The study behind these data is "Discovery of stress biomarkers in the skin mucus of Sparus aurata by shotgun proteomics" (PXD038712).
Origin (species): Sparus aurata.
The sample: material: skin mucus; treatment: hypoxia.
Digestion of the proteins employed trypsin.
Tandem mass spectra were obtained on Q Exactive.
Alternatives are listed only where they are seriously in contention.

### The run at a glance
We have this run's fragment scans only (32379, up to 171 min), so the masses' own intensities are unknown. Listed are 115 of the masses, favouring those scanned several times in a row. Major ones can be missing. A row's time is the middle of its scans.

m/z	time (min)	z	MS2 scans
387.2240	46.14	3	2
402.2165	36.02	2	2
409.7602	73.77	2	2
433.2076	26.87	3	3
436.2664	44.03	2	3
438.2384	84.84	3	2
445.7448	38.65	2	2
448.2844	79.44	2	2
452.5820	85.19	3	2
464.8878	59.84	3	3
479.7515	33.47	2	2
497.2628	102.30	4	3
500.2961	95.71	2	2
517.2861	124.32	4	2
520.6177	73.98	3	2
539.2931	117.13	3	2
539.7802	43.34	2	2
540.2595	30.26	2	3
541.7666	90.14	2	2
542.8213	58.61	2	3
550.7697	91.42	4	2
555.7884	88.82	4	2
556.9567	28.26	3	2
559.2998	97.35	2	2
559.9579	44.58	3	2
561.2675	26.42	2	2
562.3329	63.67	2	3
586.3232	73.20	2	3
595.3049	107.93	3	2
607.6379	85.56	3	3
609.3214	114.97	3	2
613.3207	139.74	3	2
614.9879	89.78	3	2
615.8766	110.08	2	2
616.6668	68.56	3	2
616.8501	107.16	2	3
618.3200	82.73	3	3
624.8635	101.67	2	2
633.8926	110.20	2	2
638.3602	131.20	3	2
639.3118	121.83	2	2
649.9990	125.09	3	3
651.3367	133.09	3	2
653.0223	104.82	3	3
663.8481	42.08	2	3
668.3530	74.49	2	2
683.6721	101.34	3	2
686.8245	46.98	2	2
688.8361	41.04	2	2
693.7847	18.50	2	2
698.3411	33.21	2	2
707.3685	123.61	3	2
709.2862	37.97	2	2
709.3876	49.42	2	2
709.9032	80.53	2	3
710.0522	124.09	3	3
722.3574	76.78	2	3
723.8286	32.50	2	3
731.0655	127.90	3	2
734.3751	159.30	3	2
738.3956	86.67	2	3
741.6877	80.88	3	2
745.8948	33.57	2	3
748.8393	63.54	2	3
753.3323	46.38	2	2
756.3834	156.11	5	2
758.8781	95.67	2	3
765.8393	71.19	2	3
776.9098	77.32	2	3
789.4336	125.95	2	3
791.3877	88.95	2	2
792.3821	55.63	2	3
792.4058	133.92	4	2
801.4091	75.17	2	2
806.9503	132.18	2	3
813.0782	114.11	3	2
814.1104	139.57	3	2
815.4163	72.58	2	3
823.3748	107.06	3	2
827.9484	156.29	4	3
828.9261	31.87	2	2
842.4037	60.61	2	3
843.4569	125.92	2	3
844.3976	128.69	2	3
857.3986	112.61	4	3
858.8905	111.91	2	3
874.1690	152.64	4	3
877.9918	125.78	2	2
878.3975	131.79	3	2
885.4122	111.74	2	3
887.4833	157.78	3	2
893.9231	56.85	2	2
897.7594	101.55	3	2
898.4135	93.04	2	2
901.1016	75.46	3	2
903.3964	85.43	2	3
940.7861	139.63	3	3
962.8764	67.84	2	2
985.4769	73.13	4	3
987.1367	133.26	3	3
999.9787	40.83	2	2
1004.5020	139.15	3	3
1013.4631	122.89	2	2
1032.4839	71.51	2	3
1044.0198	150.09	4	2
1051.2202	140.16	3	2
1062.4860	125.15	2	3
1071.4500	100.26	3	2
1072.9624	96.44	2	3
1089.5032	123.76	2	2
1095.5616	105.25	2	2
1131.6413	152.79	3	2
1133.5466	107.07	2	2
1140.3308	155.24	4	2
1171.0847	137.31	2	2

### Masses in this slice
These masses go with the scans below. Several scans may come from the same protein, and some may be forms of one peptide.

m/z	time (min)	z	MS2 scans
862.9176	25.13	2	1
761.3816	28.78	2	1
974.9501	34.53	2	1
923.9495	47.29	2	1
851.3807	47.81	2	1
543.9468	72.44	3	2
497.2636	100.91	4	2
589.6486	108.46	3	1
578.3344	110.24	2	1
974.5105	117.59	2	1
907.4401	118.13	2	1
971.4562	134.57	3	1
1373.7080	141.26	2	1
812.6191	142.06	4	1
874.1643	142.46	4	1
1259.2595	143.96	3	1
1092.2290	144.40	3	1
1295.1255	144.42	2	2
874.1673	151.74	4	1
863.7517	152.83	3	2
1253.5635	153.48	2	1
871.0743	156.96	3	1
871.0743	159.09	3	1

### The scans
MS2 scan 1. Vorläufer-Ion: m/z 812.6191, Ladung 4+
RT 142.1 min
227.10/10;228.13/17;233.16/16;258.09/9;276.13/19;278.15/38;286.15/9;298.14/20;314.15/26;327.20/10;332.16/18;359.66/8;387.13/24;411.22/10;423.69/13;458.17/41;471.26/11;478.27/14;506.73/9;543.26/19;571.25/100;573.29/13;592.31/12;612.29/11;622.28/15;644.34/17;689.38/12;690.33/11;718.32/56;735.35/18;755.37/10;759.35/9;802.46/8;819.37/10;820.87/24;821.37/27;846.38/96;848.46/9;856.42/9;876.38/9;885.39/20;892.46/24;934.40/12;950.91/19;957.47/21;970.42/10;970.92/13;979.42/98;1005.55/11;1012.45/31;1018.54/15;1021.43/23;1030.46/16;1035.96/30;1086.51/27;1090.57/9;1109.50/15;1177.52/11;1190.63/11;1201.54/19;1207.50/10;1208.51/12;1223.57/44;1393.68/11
Peak labels:
278.15,y2 +MK
478.27,y4 +SI
592.31,y5 +N
755.37,y6 +Y
856.42,y7 +T
957.47,y8 +T
1086.51,y9 +E
1223.57,y10 +H
612.29,y10^2+
1393.68,y12 +GI
820.87,y14^2+ +SC(cam)
885.39,y15^2+ +E
950.91,y16^2+ +M
979.42,y17^2+ +G
1035.96,y18^2+ +L
1109.50,y19^2+ +F
1201.54,y21^2+ +PS
258.09,b2 +C(cam)P
387.13,b3 +E
458.17,b4 +A
571.25,b5 +L
718.32,b6 +F
846.38,b7 +Q
1030.46,b9 +PS
876.38,y15-H2O^2+
970.42,y17-H2O^2+
970.92,y17-NH3^2+
1012.45,b9-H2O
543.26,a5
690.33,a6
227.10,internal-PE
276.13,internal-FQ
298.14,internal-PEA
314.15,internal-PSF-H2O
332.16,internal-PSF
411.22,internal-PEAL
821.37,y14^2+ 13C
Candidate sequences: {"C(cam)PEALFQPSFLGMESC(cam)GIHETTYNSIMK": "98%"}
Probably co-isolated: NPWGQVEWTGAWSDDSQQWR (3+, m/z 811.69): y6 819.37, y7 934.40, y8 1021.43, y9 1207.50

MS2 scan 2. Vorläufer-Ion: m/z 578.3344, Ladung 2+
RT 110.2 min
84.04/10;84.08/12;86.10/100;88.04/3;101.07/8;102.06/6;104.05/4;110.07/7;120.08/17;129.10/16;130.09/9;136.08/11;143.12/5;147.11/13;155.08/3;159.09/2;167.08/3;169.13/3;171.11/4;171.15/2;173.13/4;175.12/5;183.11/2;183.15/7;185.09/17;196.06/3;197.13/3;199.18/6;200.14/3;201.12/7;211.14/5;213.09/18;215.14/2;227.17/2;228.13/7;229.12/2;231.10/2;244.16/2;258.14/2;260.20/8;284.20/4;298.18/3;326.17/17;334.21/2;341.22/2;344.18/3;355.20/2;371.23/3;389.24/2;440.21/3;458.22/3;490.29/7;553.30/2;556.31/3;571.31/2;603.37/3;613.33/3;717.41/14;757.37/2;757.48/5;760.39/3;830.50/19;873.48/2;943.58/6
Peak labels:
147.11,y1 +K
260.20,y2 +L
389.24,y3 +E
490.29,y4 +T
603.37,y5 +I
717.41,y6 +N
830.50,y7 +I
943.58,y8 +I
213.09,b2 +DP
326.17,b3 +I
553.30,b5 +IN
129.10,y1-H2O
130.09,y1-NH3
371.23,y3-H2O
88.04,a1
185.09,a2
298.18,a3
183.15,internal-PI-CO
197.13,internal-IT-H2O
199.18,internal-II-CO
200.14,internal-IN-CO
211.14,internal-PI
215.14,internal-IT
227.17,internal-II
228.13,internal-IN
231.10,internal-TE
341.22,internal-IIN
344.18,internal-ITE
458.22,internal-NITE
84.04,imm E-H2O
84.08,imm K-NH3
86.10,imm L/I
102.06,imm E
Candidate sequences: {"DPIINITELK": "99%"}

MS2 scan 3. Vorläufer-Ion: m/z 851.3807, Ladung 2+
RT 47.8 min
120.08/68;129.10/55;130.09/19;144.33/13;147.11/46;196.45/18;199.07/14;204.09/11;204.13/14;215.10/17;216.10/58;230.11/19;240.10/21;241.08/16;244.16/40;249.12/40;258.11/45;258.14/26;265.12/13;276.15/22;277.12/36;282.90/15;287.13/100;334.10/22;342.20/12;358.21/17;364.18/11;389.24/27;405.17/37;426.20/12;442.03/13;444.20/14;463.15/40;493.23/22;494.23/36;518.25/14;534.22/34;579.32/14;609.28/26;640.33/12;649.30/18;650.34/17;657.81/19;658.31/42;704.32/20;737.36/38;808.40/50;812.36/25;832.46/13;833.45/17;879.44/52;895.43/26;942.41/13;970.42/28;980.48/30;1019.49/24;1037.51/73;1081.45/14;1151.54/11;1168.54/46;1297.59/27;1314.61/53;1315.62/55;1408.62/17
Peak labels:
147.11,y1 +K
276.15,y2 +E
389.24,y3 +L
650.34,y6 +SSS
737.36,y7 +S
808.40,y8 +A
879.44,y9 +A
980.48,y10 +T
1037.51,y11 +G
1168.54,y12 +M
1297.59,y13 +E
649.30,y13^2+
277.12,b2 +FE
405.17,b3 +Q
534.22,b4 +E
129.10,y1-H2O
130.09,y1-NH3
258.14,y2-H2O
1019.49,y11-H2O
704.32,y14-H2O^2+
249.12,a2
230.11,internal-GTA
240.10,internal-EQ-H2O
258.11,internal-EQ
120.08,imm F
Candidate sequences: {"FEQEMGTAASSSSLEK": "99%"}

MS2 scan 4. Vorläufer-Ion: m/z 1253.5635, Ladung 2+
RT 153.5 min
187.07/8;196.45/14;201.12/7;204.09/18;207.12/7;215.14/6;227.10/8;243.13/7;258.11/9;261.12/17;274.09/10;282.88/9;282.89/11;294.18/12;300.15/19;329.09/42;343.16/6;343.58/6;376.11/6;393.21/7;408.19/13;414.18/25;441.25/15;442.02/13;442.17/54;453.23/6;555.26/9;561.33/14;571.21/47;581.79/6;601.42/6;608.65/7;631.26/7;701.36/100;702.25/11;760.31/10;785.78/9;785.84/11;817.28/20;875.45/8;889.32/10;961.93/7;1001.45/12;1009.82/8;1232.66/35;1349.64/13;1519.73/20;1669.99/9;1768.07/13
Peak labels:
294.18,y2 +FK
441.25,y3 +F
701.36,y5 +PY
1349.64,y10
1519.73,y12 +AV
329.09,b3 +C(cam)Q(-nh3)G
442.17,b4 +L
571.21,b5 +E
702.25,b6 +M
817.28,b7 +D
414.18,a4
187.07,internal-DA
215.14,internal-LE-CO
243.13,internal-LE
261.12,internal-PY
300.15,internal-GLE
343.16,internal-VNE
376.11,internal-EMD
408.19,internal-PYF
555.26,internal-PYFF
Candidate sequences: {"C(cam)Q(-nh3)GLEMDAVAVNEEYIPYFFK": "75%"}

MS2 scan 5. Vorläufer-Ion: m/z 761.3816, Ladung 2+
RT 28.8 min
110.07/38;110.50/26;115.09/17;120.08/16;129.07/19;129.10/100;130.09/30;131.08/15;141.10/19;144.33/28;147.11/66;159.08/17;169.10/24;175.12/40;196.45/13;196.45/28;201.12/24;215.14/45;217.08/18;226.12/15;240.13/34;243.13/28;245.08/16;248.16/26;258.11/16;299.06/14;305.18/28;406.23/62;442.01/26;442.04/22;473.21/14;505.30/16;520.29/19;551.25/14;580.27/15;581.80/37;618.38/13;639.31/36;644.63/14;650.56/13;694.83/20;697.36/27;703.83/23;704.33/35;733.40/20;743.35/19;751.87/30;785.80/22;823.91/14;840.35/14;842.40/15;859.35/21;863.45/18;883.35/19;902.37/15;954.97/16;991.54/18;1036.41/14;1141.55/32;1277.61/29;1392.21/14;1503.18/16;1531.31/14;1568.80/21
Peak labels:
147.11,y1 +K
248.16,y2 +T
305.18,y3 +G
406.23,y4 +T
505.30,y5 +V
618.38,y6 +I
733.40,y7 +D
581.80,y11^2+
1277.61,y12 +D
639.31,y12^2+
703.83,y13^2+ +E
243.13,b2 +LE
902.37,b8
129.10,y1-H2O
130.09,y1-NH3
694.83,y13-H2O^2+
215.14,a2
751.87,prec-NH3^2+
704.33,y13^2+ 13C
Candidate sequences: {"LEDGDKEDIVTGTK with an M+2 precursor": "99%"}

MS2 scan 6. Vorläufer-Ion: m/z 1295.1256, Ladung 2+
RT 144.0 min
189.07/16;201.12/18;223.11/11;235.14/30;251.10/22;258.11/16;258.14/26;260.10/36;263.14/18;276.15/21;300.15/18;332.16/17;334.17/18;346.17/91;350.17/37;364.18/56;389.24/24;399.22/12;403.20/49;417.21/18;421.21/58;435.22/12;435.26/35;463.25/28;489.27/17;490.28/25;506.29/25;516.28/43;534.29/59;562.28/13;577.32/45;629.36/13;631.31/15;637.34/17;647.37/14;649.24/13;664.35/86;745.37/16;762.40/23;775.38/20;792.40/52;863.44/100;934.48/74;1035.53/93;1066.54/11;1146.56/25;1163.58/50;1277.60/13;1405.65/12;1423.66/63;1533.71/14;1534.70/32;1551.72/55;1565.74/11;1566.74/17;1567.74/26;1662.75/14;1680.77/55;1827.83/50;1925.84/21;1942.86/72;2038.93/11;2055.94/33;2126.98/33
Peak labels:
276.15,y2 +EK
389.24,y3 +L
490.28,y4 +T
577.32,y5 +S
664.35,y6 +S
792.40,y7 +Q
863.44,y8 +A
934.48,y9 +A
1035.53,y10 +T
1163.58,y11 +Q
1423.66,y13 +EM
1551.72,y14 +Q
1680.77,y15 +E
1827.83,y16 +F
1942.86,y17 +D
2055.94,y18 +L
2126.98,y19 +A
201.12,b2 +LS
364.18,b3 +Y
463.25,b4 +V
534.29,b5 +A
647.37,b6 +L
762.40,b7 +D
258.14,y2-H2O
775.38,y7-NH3
1146.56,y11-NH3
1405.65,y13-H2O
1533.71,y14-H2O
1534.70,y14-NH3
1662.75,y15-H2O
1925.84,y17-NH3
2038.93,y18-NH3
346.17,b3-H2O
516.28,b5-H2O
629.36,b6-H2O
1277.60,b11-H2O
435.26,a4
506.29,a5
223.11,internal-SY-CO
235.14,internal-YV-CO
251.10,internal-SY
258.11,internal-EQ
260.10,internal-MQ
263.14,internal-YV
300.15,internal-ALD
332.16,internal-SYV-H2O
334.17,internal-YVA
350.17,internal-SYV
399.22,internal-VALD
421.21,internal-SYVA
Candidate sequences: {"LSYVALDFEQEMQTAAQSSTLEK": "99%"}

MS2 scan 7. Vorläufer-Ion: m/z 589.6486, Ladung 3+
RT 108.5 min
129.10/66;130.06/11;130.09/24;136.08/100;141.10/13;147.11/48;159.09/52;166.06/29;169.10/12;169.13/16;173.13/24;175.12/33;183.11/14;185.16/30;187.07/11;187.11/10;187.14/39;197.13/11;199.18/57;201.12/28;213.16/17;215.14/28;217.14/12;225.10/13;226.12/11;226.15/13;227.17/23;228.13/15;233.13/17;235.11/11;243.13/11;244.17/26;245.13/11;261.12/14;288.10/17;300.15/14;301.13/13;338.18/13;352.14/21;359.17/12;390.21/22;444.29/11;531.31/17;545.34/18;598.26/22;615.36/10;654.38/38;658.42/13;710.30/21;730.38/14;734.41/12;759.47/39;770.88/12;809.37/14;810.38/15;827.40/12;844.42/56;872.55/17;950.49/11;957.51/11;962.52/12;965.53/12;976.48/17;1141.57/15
Peak labels:
147.11,y1 +K
1141.57,y10
770.88,y13^2+ +NWV
227.17,b2 +LL
129.10,y1-H2O
130.09,y1-NH3
199.18,a2
159.09,imm W
Candidate sequences: {"LLNWVVEHMGESPKK": "60%"}

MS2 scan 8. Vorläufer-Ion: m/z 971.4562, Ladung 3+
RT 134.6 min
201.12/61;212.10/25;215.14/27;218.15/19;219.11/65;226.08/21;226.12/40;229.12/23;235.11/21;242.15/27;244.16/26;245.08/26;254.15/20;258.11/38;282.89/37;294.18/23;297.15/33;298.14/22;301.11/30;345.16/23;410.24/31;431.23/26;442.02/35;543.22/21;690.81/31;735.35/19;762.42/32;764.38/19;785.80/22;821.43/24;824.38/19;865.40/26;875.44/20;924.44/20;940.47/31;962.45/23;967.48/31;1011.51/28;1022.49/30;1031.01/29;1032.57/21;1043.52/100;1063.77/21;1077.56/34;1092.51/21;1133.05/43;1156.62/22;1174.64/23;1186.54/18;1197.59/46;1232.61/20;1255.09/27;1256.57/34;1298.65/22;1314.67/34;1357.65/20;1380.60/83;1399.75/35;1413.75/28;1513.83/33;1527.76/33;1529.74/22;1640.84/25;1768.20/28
Peak labels: none made
Candidate sequences: unknown

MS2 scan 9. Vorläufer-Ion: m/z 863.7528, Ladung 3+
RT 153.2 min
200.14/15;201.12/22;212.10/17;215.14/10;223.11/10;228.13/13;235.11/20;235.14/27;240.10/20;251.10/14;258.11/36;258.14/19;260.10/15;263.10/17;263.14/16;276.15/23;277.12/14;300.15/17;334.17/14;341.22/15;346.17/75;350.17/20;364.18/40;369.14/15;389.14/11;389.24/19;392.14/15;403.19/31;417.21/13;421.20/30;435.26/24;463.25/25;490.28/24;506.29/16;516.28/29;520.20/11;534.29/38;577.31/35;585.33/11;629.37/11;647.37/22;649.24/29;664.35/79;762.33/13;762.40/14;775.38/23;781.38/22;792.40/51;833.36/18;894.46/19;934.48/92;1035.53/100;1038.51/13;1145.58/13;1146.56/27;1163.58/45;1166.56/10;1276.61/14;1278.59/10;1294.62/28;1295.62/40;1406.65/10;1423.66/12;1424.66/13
Same neutral mass as scan 6, at another charge, but 9 min later. Recurring here: that scan's y4, y5, y6, y7, y9, y10, y11 and y13.
Peak labels:
276.15,y2 +EK
389.24,y3 +L
490.28,y4 +T
577.31,y5 +S
664.35,y6 +S
792.40,y7 +Q
934.48,y9 +AA
1035.53,y10 +T
1163.58,y11 +Q
1294.62,y12 +M
1423.66,y13 +E
201.12,b2 +LS
364.18,b3 +Y
463.25,b4 +V
534.29,b5 +A
647.37,b6 +L
762.40,b7 +D
1038.51,b9 +FE
1166.56,b10 +Q
1295.62,b11 +E
258.14,y2-H2O
775.38,y7-NH3
1145.58,y11-H2O
1146.56,y11-NH3
1276.61,y12-H2O
1406.65,y13-NH3
346.17,b3-H2O
516.28,b5-H2O
629.37,b6-H2O
435.26,a4
506.29,a5
215.14,internal-TL
223.11,internal-SY-CO
235.11,internal-DF-CO
235.14,internal-YV-CO
240.10,internal-EQ-H2O
251.10,internal-SY
258.11,internal-EQ
260.10,internal-MQ
263.10,internal-DF
263.14,internal-YV
277.12,internal-FE
300.15,internal-ALD
334.17,internal-YVA
350.17,internal-SYV
389.14,internal-QEM
392.14,internal-DFE
421.20,internal-SYVA
520.20,internal-DFEQ
1424.66,y13 13C
Candidate sequences: {"LSYVALDFEQEMQTAAQSSTLEK": "99%"}

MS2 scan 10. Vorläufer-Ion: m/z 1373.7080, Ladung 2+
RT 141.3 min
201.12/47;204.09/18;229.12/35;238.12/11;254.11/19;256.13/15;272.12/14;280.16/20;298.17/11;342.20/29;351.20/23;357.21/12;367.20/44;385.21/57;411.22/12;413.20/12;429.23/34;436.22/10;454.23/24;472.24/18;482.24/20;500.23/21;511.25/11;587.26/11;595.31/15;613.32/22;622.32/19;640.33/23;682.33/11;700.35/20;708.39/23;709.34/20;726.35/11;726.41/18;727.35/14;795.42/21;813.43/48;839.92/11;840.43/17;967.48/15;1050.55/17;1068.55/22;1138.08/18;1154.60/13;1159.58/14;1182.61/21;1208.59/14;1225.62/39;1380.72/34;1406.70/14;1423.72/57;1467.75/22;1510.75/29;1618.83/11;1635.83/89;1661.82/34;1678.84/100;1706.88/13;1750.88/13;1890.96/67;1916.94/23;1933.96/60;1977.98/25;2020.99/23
Peak labels:
351.20,y3 +GFK
482.24,y4 +M
726.35,y6 +SR(cit)
1225.62,y11
1423.72,y13 +PT
1510.75,y14 +S
1678.84,y16 +PA
839.92,y16^2+
1933.96,y19 +PSA
967.48,y19^2+
2020.99,y20 +S
1159.58,y23^2+ +PSL
229.12,b2 +DI
342.20,b3 +I
429.23,b4 +S
613.32,b6 +PS
813.43,b8 +LS
1068.55,b11 +PSA
1618.83,b17
1208.59,y11-NH3
1406.70,y13-NH3
1661.82,y16-NH3
1916.94,y19-NH3
411.22,b4-H2O
595.31,b6-H2O
708.39,b7-H2O
795.42,b8-H2O
1050.55,b11-H2O
201.12,a2
238.12,internal-PSA-H2O
254.11,internal-SPS-H2O
256.13,internal-PSA
272.12,internal-SPS
280.16,internal-ISP-H2O
298.17,internal-ISP
385.21,internal-ISPS
454.23,internal-PASPT
511.25,internal-PSAPAS
840.43,y16^2+ 13C
Candidate sequences: {"DIISPSLSPSAPASPTPTSTLSR(cit)MGFK": "90%"}

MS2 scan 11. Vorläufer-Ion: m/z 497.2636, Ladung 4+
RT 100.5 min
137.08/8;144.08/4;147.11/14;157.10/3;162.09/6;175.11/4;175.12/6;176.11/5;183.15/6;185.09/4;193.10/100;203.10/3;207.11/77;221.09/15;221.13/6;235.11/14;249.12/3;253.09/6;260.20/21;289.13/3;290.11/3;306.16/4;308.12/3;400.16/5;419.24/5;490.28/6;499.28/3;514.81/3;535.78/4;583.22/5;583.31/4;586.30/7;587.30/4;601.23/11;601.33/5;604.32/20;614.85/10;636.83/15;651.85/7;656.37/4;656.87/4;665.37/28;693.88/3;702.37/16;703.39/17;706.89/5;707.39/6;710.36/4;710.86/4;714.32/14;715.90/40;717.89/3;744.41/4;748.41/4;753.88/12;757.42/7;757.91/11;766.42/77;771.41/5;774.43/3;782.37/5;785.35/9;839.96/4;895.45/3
Peak labels:
147.11,y1 +K
260.20,y2 +I
514.81,y8^2+
614.85,y10^2+ +AE
665.37,y11^2+ +T
715.90,y12^2+ +T
766.42,y13^2+ +T
839.96,y14^2+ +F
221.09,b2 +GY
308.12,b3 +S
656.37,y11-H2O^2+
656.87,y11-NH3^2+
706.89,y12-H2O^2+
707.39,y12-NH3^2+
757.42,y13-H2O^2+
757.91,y13-NH3^2+
290.11,b3-H2O
193.10,a2
175.11,internal-TT-CO
185.09,internal-TT-H2O
203.10,internal-TT
207.11,internal-SF-CO
221.13,internal-FT-CO
235.11,internal-SF
249.12,internal-FT
Candidate sequences: {"GYSFTTTAEREIVRDIK": "99%"}

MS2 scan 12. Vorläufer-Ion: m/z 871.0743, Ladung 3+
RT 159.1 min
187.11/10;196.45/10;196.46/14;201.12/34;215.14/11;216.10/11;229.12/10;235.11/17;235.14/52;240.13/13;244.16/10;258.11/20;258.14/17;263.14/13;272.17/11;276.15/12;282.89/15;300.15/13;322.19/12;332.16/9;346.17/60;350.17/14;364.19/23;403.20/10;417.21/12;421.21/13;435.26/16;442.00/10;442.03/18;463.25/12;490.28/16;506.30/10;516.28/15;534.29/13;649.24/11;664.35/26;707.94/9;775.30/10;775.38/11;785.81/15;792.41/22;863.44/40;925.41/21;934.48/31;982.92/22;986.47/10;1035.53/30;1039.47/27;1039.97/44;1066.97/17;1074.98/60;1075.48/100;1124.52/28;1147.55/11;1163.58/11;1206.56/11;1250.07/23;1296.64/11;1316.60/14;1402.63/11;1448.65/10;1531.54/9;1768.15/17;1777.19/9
Compared with scan 6, this peptide measures about 21.96 Da heavier. Shared peaks include scan 6's y2, y4, y6, y7, y8, y9, y10 and y11.
Peak labels:
276.15,y2 +EK
490.28,y4 +TL
664.35,y6 +SS
792.41,y7 +Q
863.44,y8 +A
934.48,y9 +A
1035.53,y10 +T
1163.58,y11 +Q
925.41,y16^2+
982.92,y17^2+ +D
1039.47,y18^2+ +L
1074.98,y19^2+ +A
1124.52,y20^2+ +V
201.12,b2 +LS
364.19,b3 +Y
463.25,b4 +V
534.29,b5 +A
258.14,y2-H2O
775.38,y7-NH3
346.17,b3-H2O
516.28,b5-H2O
435.26,a4
506.30,a5
215.14,internal-TL
216.10,internal-QS
229.12,internal-LD
235.14,internal-YV-CO
258.11,internal-QE
263.14,internal-YV
300.15,internal-ALD
332.16,internal-SYV-H2O
350.17,internal-SYV
421.21,internal-SYVA
1039.97,y18^2+ 13C
1075.48,y19^2+ 13C
Candidate sequences: {"LSYVALDFEQEMQTAAQSSTLEK + a sodium ion in place of a proton (+21.982 Da) (site open)": "90%"}

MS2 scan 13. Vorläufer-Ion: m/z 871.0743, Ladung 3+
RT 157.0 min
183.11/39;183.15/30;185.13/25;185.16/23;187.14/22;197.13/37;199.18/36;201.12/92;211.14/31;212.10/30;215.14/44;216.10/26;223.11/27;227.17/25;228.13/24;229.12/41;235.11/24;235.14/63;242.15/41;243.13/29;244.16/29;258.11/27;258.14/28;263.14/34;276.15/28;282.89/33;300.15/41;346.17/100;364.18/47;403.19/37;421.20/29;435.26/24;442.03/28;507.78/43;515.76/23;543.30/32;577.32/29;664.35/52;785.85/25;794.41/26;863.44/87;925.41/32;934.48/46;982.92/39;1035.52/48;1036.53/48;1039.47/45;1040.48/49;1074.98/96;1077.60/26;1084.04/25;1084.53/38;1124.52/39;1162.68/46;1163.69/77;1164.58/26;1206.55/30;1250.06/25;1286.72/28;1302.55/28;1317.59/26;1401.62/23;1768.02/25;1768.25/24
Same precursor as scan 12, but 2 min earlier. The peaks in common include scan 12's y8, y9, y10, y16^2+, y17^2+, y18^2+, y19^2+ and y20^2+.
Peak labels:
276.15,y2 +EK
577.32,y5 +STL
664.35,y6 +S
863.44,y8 +AQ
934.48,y9 +A
1035.52,y10 +T
925.41,y16^2+
982.92,y17^2+ +D
1039.47,y18^2+ +L
1074.98,y19^2+ +A
1124.52,y20^2+ +V
201.12,b2 +LS
364.18,b3 +Y
1317.59,b11
258.14,y2-H2O
183.11,b2-H2O
346.17,b3-H2O
300.15,internal-ALD
421.20,internal-SYVA
1036.53,y10 13C
Candidate sequences: {"LSYVALDFEQEMQTAAQSSTLEK and a sodium ion in place of a proton (+21.982 Da), position not fixed by the fragments": "90%"}

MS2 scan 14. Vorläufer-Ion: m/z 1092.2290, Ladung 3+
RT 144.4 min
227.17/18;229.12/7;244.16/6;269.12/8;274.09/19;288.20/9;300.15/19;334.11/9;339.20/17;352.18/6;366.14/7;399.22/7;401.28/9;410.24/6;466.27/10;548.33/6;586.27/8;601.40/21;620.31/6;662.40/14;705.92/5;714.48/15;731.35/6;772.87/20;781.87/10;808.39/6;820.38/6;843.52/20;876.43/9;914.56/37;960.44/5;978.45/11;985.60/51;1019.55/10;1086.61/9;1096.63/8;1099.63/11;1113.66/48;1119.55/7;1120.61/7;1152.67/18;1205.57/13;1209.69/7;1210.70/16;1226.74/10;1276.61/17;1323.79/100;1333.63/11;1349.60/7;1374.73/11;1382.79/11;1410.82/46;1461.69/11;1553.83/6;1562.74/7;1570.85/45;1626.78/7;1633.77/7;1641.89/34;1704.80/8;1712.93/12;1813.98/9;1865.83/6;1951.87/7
Peak labels:
288.20,y2 +LR
401.28,y3 +L
601.40,y5 +SL
714.48,y6 +L
843.52,y7 +E
914.56,y8 +A
985.60,y9 +A
1113.66,y10 +Q
1226.74,y11 +I
1323.79,y12 +P
662.40,y12^2+
1410.82,y13 +S
705.92,y13^2+
1570.85,y14 +C(cam)
1641.89,y15 +A
1712.93,y16 +A
1813.98,y17 +T
227.17,b2 +LL
586.27,b5 +EDD
820.38,b7 +PH
978.45,b9 +SA
1205.57,b11 +LN
1276.61,b12 +A
1333.63,b13 +G
1461.69,b14 +Q
731.35,b14^2+
1562.74,b15 +T
781.87,b15^2+
1633.77,b16 +A
1704.80,b17 +A
1951.87,b19 +C(cam)S
1096.63,y10-NH3
548.33,y10-H2O^2+
1553.83,y14-NH3
960.44,b9-H2O
772.87,b15-H2O^2+
808.39,b16-H2O^2+
339.20,internal-PIQ
410.24,internal-PIQA
620.31,internal-PHSALN
Candidate sequences: {"LLEDDPHSALNAGQTAAC(cam)SPIQAAELSLLLR": "99%"}

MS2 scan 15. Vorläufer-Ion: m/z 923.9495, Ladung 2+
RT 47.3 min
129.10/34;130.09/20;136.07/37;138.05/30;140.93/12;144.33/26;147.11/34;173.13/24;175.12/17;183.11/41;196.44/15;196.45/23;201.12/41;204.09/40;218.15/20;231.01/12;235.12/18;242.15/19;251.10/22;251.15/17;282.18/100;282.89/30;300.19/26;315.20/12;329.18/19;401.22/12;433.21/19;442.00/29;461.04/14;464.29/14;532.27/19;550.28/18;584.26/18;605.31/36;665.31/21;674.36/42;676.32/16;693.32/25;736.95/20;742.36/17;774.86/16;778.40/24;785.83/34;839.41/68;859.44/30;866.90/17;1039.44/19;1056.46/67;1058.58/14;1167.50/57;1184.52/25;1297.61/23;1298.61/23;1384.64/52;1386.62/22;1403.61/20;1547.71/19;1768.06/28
Peak labels:
147.11,y1 +K
218.15,y2 +A
605.31,y5 +C(cam)VQ
742.36,y6 +H
839.41,y7 +P
1056.46,y9 +GC(cam)
1184.52,y10 +Q
1297.61,y11 +I
1384.64,y12 +S
1547.71,y13 +Y
201.12,b2 +VT
300.19,b3 +V
550.28,b5 +YS
129.10,y1-H2O
130.09,y1-NH3
329.18,y3-NH3
1039.44,y9-NH3
1167.50,y10-NH3
584.26,y10-NH3^2+
183.11,b2-H2O
282.18,b3-H2O
532.27,b5-H2O
173.13,a2
235.12,internal-PH
242.15,internal-IQ
251.10,internal-YS
136.07,imm Y
1298.61,y11 13C
Candidate sequences: {"VTVYSIQGC(cam)PHC(cam)VQAK": "99%"}

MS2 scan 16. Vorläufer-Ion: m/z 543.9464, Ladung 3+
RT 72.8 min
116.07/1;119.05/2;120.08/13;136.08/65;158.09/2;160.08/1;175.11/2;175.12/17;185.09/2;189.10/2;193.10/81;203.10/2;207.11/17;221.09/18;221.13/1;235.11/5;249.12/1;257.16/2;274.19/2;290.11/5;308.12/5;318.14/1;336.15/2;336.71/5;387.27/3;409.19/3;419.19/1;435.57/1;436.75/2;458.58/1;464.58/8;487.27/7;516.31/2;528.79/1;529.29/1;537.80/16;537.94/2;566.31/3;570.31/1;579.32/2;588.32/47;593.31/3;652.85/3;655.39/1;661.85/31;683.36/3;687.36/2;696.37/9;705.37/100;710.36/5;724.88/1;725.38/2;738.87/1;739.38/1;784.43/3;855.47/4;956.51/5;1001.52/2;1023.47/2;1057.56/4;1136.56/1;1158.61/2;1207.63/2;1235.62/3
Relative to scan 11, the neutral mass is about 356.21 Da lighter. The peaks in common include scan 11's b2 and b3. Shifted by that mass, divided by the ion's charge: that scan's y8^2+ to 336.71 (y5^2+ here), y10^2+ to 436.75 (y7^2+ here), y11^2+ to 487.27 (y8^2+ here), y12^2+ to 537.80 (y9^2+ here), y13^2+ to 588.32 (y10^2+ here).
Peak labels:
175.12,y1 +R
274.19,y2 +V
387.27,y3 +I
516.31,y4 +E
336.71,y5^2+ +R
436.75,y7^2+ +AE
487.27,y8^2+ +T
537.80,y9^2+ +T
588.32,y10^2+ +T
661.85,y11^2+ +F
705.37,y12^2+ +S
221.09,b2 +GY
308.12,b3 +S
158.09,y1-NH3
257.16,y2-NH3
655.39,y5-NH3
784.43,y6-NH3
855.47,y7-NH3
956.51,y8-NH3
1057.56,y9-NH3
528.79,y9-H2O^2+
529.29,y9-NH3^2+
1158.61,y10-NH3
579.32,y10-H2O^2+
652.85,y11-H2O^2+
696.37,y12-H2O^2+
290.11,b3-H2O
193.10,a2
537.94,prec-H2O^3+
175.11,internal-TT-CO
185.09,internal-TT-H2O
203.10,internal-TT
207.11,internal-SF-CO
221.13,internal-FT-CO
235.11,internal-SF
249.12,internal-FT
318.14,internal-SFT-H2O
336.15,internal-SFT
120.08,imm F
136.08,imm Y
Candidate sequences: {"GYSFTTTAEREIVR": "99%"}

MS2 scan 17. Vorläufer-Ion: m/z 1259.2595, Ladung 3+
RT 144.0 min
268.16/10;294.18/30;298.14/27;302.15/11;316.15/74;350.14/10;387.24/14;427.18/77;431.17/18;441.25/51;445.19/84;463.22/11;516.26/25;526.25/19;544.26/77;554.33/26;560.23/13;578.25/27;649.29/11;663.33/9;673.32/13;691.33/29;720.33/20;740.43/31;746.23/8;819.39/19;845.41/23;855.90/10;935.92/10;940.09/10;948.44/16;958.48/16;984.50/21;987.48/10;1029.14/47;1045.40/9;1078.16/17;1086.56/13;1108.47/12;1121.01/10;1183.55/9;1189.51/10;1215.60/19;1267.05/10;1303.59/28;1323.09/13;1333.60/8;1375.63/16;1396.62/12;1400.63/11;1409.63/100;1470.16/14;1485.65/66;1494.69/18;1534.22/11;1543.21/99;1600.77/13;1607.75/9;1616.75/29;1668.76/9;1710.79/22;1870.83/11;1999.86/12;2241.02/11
Peak labels:
294.18,y2 +FK
441.25,y3 +F
554.33,y4 +I
740.43,y6 +SV
984.50,y8 +ED
1485.65,y12
1710.79,y14 +PK
855.90,y14^2+
1870.83,y15 +C(cam)
935.92,y15^2+
1999.86,y16 +E
2241.02,y19 +AAV
1121.01,y19^2+
1303.59,y22^2+ +HLD
1409.63,y24^2+ +PD
1494.69,y26^2+ +GI
1543.21,y27^2+ +P
1616.75,y28^2+ +F
316.15,b3 +DIS
445.19,b4 +E
544.26,b5 +V
691.33,b6 +F
958.48,b9 +PGI
1396.62,b25^2+
1400.63,y24-H2O^2+
1534.22,y27-H2O^2+
1607.75,y28-H2O^2+
298.14,b3-H2O
427.18,b4-H2O
526.25,b5-H2O
673.32,b6-H2O
516.26,a5
663.33,a6
268.16,internal-PGI
302.15,internal-FPG
350.14,internal-PDH
431.17,internal-EDSV
463.22,internal-SEVF
649.29,internal-PDHLDA
746.23,internal-PEC(cam)DED
Candidate sequences: {"DISEVFPGIPDHLDAAVEC(cam)PKPEC(cam)DEDSVIFFK": "99%"}

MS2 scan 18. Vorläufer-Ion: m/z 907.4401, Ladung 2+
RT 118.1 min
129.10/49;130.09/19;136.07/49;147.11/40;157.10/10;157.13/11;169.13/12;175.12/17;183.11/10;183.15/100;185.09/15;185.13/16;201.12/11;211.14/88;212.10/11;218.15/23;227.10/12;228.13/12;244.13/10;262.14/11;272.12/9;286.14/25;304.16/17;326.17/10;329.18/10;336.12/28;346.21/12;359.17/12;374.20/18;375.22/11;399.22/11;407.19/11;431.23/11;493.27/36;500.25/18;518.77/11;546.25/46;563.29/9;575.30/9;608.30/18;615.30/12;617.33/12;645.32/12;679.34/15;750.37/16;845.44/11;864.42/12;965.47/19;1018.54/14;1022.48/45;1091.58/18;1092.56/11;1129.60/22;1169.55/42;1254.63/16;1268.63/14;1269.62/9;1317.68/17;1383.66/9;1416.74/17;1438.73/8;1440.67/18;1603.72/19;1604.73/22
Peak labels: none made
Candidate sequences: unknown

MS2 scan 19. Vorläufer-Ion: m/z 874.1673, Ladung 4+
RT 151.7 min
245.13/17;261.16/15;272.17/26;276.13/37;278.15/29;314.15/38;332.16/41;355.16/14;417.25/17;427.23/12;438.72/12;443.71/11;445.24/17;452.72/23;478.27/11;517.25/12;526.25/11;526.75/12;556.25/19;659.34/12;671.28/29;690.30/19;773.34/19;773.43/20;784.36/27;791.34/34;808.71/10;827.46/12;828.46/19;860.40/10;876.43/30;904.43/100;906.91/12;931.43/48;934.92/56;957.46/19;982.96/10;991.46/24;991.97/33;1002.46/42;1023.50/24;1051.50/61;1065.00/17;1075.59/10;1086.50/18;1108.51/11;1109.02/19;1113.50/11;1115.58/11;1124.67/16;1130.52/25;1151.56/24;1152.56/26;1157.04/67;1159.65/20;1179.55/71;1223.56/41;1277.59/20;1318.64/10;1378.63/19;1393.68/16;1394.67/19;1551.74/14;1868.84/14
Peak labels:
278.15,y2 +MK
478.27,y4 +SI
957.46,y8
1086.50,y9 +E
1223.56,y10 +H
1551.74,y14
1868.84,y17 +GME
934.92,y17^2+
991.46,y18^2+ +I
1065.00,y19^2+ +F
1108.51,y20^2+ +S
690.30,b5
791.34,b6 +T
1318.64,y11-H2O
773.34,b6-H2O
314.15,internal-SIM-H2O
332.16,internal-SIM
991.97,y18^2+ 13C
1109.02,y20^2+ 13C
Candidate sequences: {"FRC(cam)PETVFQP(ox)SFIGMESAGIHETTYNSIMK": "85%"}

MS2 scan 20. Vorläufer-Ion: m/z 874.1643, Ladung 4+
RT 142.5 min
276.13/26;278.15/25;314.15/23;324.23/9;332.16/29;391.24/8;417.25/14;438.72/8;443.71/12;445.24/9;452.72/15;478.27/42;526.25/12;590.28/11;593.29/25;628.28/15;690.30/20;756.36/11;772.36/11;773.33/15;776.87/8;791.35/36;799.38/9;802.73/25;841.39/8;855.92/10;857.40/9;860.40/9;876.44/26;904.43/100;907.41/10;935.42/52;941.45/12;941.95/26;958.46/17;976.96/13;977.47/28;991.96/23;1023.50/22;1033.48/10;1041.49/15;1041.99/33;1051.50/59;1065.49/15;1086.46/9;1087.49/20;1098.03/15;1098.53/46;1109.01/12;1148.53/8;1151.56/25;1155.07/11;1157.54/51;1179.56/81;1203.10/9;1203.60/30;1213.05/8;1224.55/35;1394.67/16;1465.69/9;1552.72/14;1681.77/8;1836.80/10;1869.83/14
Peak labels:
278.15,y2 +MK
391.24,y3 +I
478.27,y4 +S
772.36,y21^3+
690.30,b5
791.35,b6 +T
904.43,b7 +L
452.72,b7^2+
1051.50,b8 +F
526.25,b8^2+
1179.56,b9 +Q
590.28,b9^2+
1213.05,y22-H2O^2+
773.33,b6-H2O
443.71,b7-H2O^2+
1033.48,b8-H2O
876.44,a7
1023.50,a8
1151.56,a9
314.15,internal-PSF-H2O
332.16,internal-PSF
445.24,internal-PSFI
Candidate sequences: {"FRC(cam)PETLFQPSFIGM(ox)ESAGIH(ox)ETAYNSIMK": "45%", "FRC(cam)PETLFQPSFIGM(ox)ESAGIHETAYNSIM(ox)K": "40%", "FRC(cam)PETLFQP(ox)SFIGM(ox)ESAGIHETAYNSIMK": "5%"}
Positional isomers that this scan does not fully resolve.

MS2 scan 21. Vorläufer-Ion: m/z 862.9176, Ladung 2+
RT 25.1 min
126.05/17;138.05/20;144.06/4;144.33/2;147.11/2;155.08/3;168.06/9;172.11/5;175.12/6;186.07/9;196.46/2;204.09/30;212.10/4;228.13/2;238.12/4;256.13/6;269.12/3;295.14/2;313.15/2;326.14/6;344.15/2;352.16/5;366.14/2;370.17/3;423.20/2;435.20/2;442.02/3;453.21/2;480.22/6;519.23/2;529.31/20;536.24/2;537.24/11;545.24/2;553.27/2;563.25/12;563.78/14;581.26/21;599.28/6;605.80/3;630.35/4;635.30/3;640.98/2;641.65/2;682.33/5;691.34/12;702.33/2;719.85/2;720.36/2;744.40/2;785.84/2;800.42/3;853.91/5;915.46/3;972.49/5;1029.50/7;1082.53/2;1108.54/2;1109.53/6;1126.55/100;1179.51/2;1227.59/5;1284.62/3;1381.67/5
Peak labels:
175.12,y1 +R
529.31,y5
630.35,y6 +T
744.40,y7 +N
915.46,y9 +GN
972.49,y10 +G
1029.50,y11 +G
1126.55,y12 +P
563.78,y12^2+
1227.59,y13 +T
1284.62,y14 +G
1381.67,y15 +P
691.34,y15^2+
719.85,y16^2+ +G
344.15,b5
599.28,b8 +PGT
1108.54,y12-H2O
1109.53,y12-NH3
682.33,y15-H2O^2+
212.10,b3-H2O
269.12,b4-H2O
326.14,b5-H2O
423.20,b6-H2O
480.22,b7-H2O
581.26,b8-H2O
853.91,prec-H2O^2+
155.08,internal-GP
238.12,internal-PGT-H2O
256.13,internal-PGT
295.14,internal-NTP-H2O
313.15,internal-NTP
370.17,internal-NTPG
720.36,y16^2+ 13C
Candidate sequences: {"AGTGGPGTPGGGNNTPGTVR": "99%"}

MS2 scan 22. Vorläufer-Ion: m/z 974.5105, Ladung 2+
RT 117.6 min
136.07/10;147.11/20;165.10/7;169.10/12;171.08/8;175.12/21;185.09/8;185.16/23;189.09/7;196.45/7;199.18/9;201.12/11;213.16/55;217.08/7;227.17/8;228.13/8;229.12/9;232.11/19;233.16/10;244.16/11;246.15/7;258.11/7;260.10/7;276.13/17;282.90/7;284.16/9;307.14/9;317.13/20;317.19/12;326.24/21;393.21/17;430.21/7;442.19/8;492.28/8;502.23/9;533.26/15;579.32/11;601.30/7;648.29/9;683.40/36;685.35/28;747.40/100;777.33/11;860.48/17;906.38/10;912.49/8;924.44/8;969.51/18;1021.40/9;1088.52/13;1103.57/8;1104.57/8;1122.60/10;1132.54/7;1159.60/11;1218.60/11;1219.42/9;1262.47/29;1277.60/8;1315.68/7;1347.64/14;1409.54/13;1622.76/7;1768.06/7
Peak labels:
147.11,y1 +K
393.21,y3 +M(ox)V
492.28,y4 +V
579.32,y5 +S
747.40,y7 +PA
860.48,y8 +I
1103.57,y10 +NE
1218.60,y11 +D
1347.64,y12 +E
1622.76,y14 +FQ
213.16,b2 +VL
326.24,b3 +I
1088.52,b9
683.40,y7-CH4SO
185.16,a2
502.23,internal-PASVM(ox)
601.30,internal-PASVM(ox)V
1104.57,y10 13C
Candidate sequences: {"VLIFQEDNEIPASVM(ox)VK": "99%"}

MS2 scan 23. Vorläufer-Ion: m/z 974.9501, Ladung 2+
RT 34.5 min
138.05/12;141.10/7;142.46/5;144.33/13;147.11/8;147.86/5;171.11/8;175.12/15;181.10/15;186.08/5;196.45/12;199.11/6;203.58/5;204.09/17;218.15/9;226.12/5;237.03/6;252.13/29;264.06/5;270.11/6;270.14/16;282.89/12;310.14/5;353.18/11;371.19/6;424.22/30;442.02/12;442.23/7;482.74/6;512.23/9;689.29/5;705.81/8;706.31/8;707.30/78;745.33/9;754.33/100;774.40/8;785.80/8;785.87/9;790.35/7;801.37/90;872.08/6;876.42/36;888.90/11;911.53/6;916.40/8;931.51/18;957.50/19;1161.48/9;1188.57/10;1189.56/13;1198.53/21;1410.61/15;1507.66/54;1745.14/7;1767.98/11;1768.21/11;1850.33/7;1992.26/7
Peak labels:
147.11,y1 +K
218.15,y2 +A
801.37,y9
916.40,y10 +D
1198.53,y14
1410.61,y16 +PD
705.81,y16^2+
1507.66,y17 +P
754.33,y17^2+
888.90,y20^2+ +PTA
270.14,b3 +ATP
371.19,b4 +T
442.23,b5 +A
745.33,y17-H2O^2+
252.13,b3-H2O
353.18,b4-H2O
424.22,b5-H2O
171.11,internal-TP-CO
181.10,internal-TP-H2O
199.11,internal-TP
226.12,internal-PGA
270.11,internal-PDG
310.14,internal-PPD
706.31,y16^2+ 13C
Candidate sequences: {"ATPTAPPDGPGADPGAGGDEAK": "90%"}

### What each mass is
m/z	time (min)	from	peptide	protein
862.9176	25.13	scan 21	AGTGGPGTPGGGNNTPGTVR	DYNC1LI1
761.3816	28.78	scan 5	LEDGDKEDIVTGTK with an M+2 precursor	PSME3
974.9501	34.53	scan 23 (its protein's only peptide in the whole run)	ATPTAPPDGPGADPGAGGDEAK	SLC12A2 (rests on one peptide)
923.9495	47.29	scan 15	VTVYSIQGC(cam)PHC(cam)VQAK	Zgc:152951 (A0A671XD13)
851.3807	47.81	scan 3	FEQEMGTAASSSSLEK	a variant or close relative of Actin, non-muscle 6.2 (A0A671UDE5)
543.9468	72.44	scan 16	GYSFTTTAEREIVR	Actin, non-muscle 6.2 (A0A671UDE5)
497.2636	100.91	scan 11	GYSFTTTAEREIVRDIK	Actin, non-muscle 6.2 (A0A671UDE5)
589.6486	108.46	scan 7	LLNWVVEHMGESPKK (uncertain)	Zgc:152951 (A0A671XD13), if the peptide is right
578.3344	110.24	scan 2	DPIINITELK	PSME3
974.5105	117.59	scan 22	VLIFQEDNEIPASVM(ox)VK	CAVIN2
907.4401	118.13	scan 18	unassigned	-
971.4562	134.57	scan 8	unassigned	-
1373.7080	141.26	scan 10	DIISPSLSPSAPASPTPTSTLSR(cit)MGFK	CAVIN2
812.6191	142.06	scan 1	C(cam)PEALFQPSFLGMESC(cam)GIHETTYNSIMK	a variant or close relative of Actin, non-muscle 6.2 (A0A671UDE5)
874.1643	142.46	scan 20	FRC(cam)PETLFQPSFIGM(ox)ESAGIH(ox)ETAYNSIMK (site uncertain)	a variant or close relative of Actin, non-muscle 6.2 (A0A671UDE5)
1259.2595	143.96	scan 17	DISEVFPGIPDHLDAAVEC(cam)PKPEC(cam)DEDSVIFFK	hpxa
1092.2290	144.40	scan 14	LLEDDPHSALNAGQTAAC(cam)SPIQAAELSLLLR	Zgc:152951 (A0A671XD13)
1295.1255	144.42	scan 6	LSYVALDFEQEMQTAAQSSTLEK	Actin, non-muscle 6.2 (A0A671UDE5)
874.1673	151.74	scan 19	FRC(cam)PETVFQP(ox)SFIGMESAGIHETTYNSIMK	a variant or close relative of Actin, non-muscle 6.2 (A0A671UDE5)
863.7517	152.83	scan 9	LSYVALDFEQEMQTAAQSSTLEK	Actin, non-muscle 6.2 (A0A671UDE5)
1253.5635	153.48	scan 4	C(cam)Q(-nh3)GLEMDAVAVNEEYIPYFFK (uncertain)	hpxa, if the peptide is right
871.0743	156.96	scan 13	LSYVALDFEQEMQTAAQSSTLEK plus a sodium ion in place of a proton (+21.982 Da), site not determined	Actin, non-muscle 6.2 (A0A671UDE5)
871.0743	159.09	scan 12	LSYVALDFEQEMQTAAQSSTLEK + a sodium ion in place of a proton (+21.982 Da) (site open)	Actin, non-muscle 6.2 (A0A671UDE5)

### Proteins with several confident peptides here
- Scans 1, 3, 6, 9, 11, 12, 13, 16, 19 and 20: 7 peptides of Actin, non-muscle 6.2 (LOC115581364, A0A671UDE5) or of its close relatives.
- Scans 2 and 5: 2 peptides of Proteasome activator complex subunit 3 (PSME3, A0A671XNC0). These scans cover residues 47-56 and 89-102 of its 256 residues.
- Scans 10 and 22: 2 peptides of Caveolae associated protein 2a (CAVIN2, A0A671W2Q9). These scans cover residues 33-59 and 182-198 of its 503 residues.
- Scans 14 and 15: 2 peptides of Zgc:152951 (zgc:152951, A0A671XD13). These scans cover residues 12-27 and 214-244 of its 492 residues. Scan 7 may belong here too.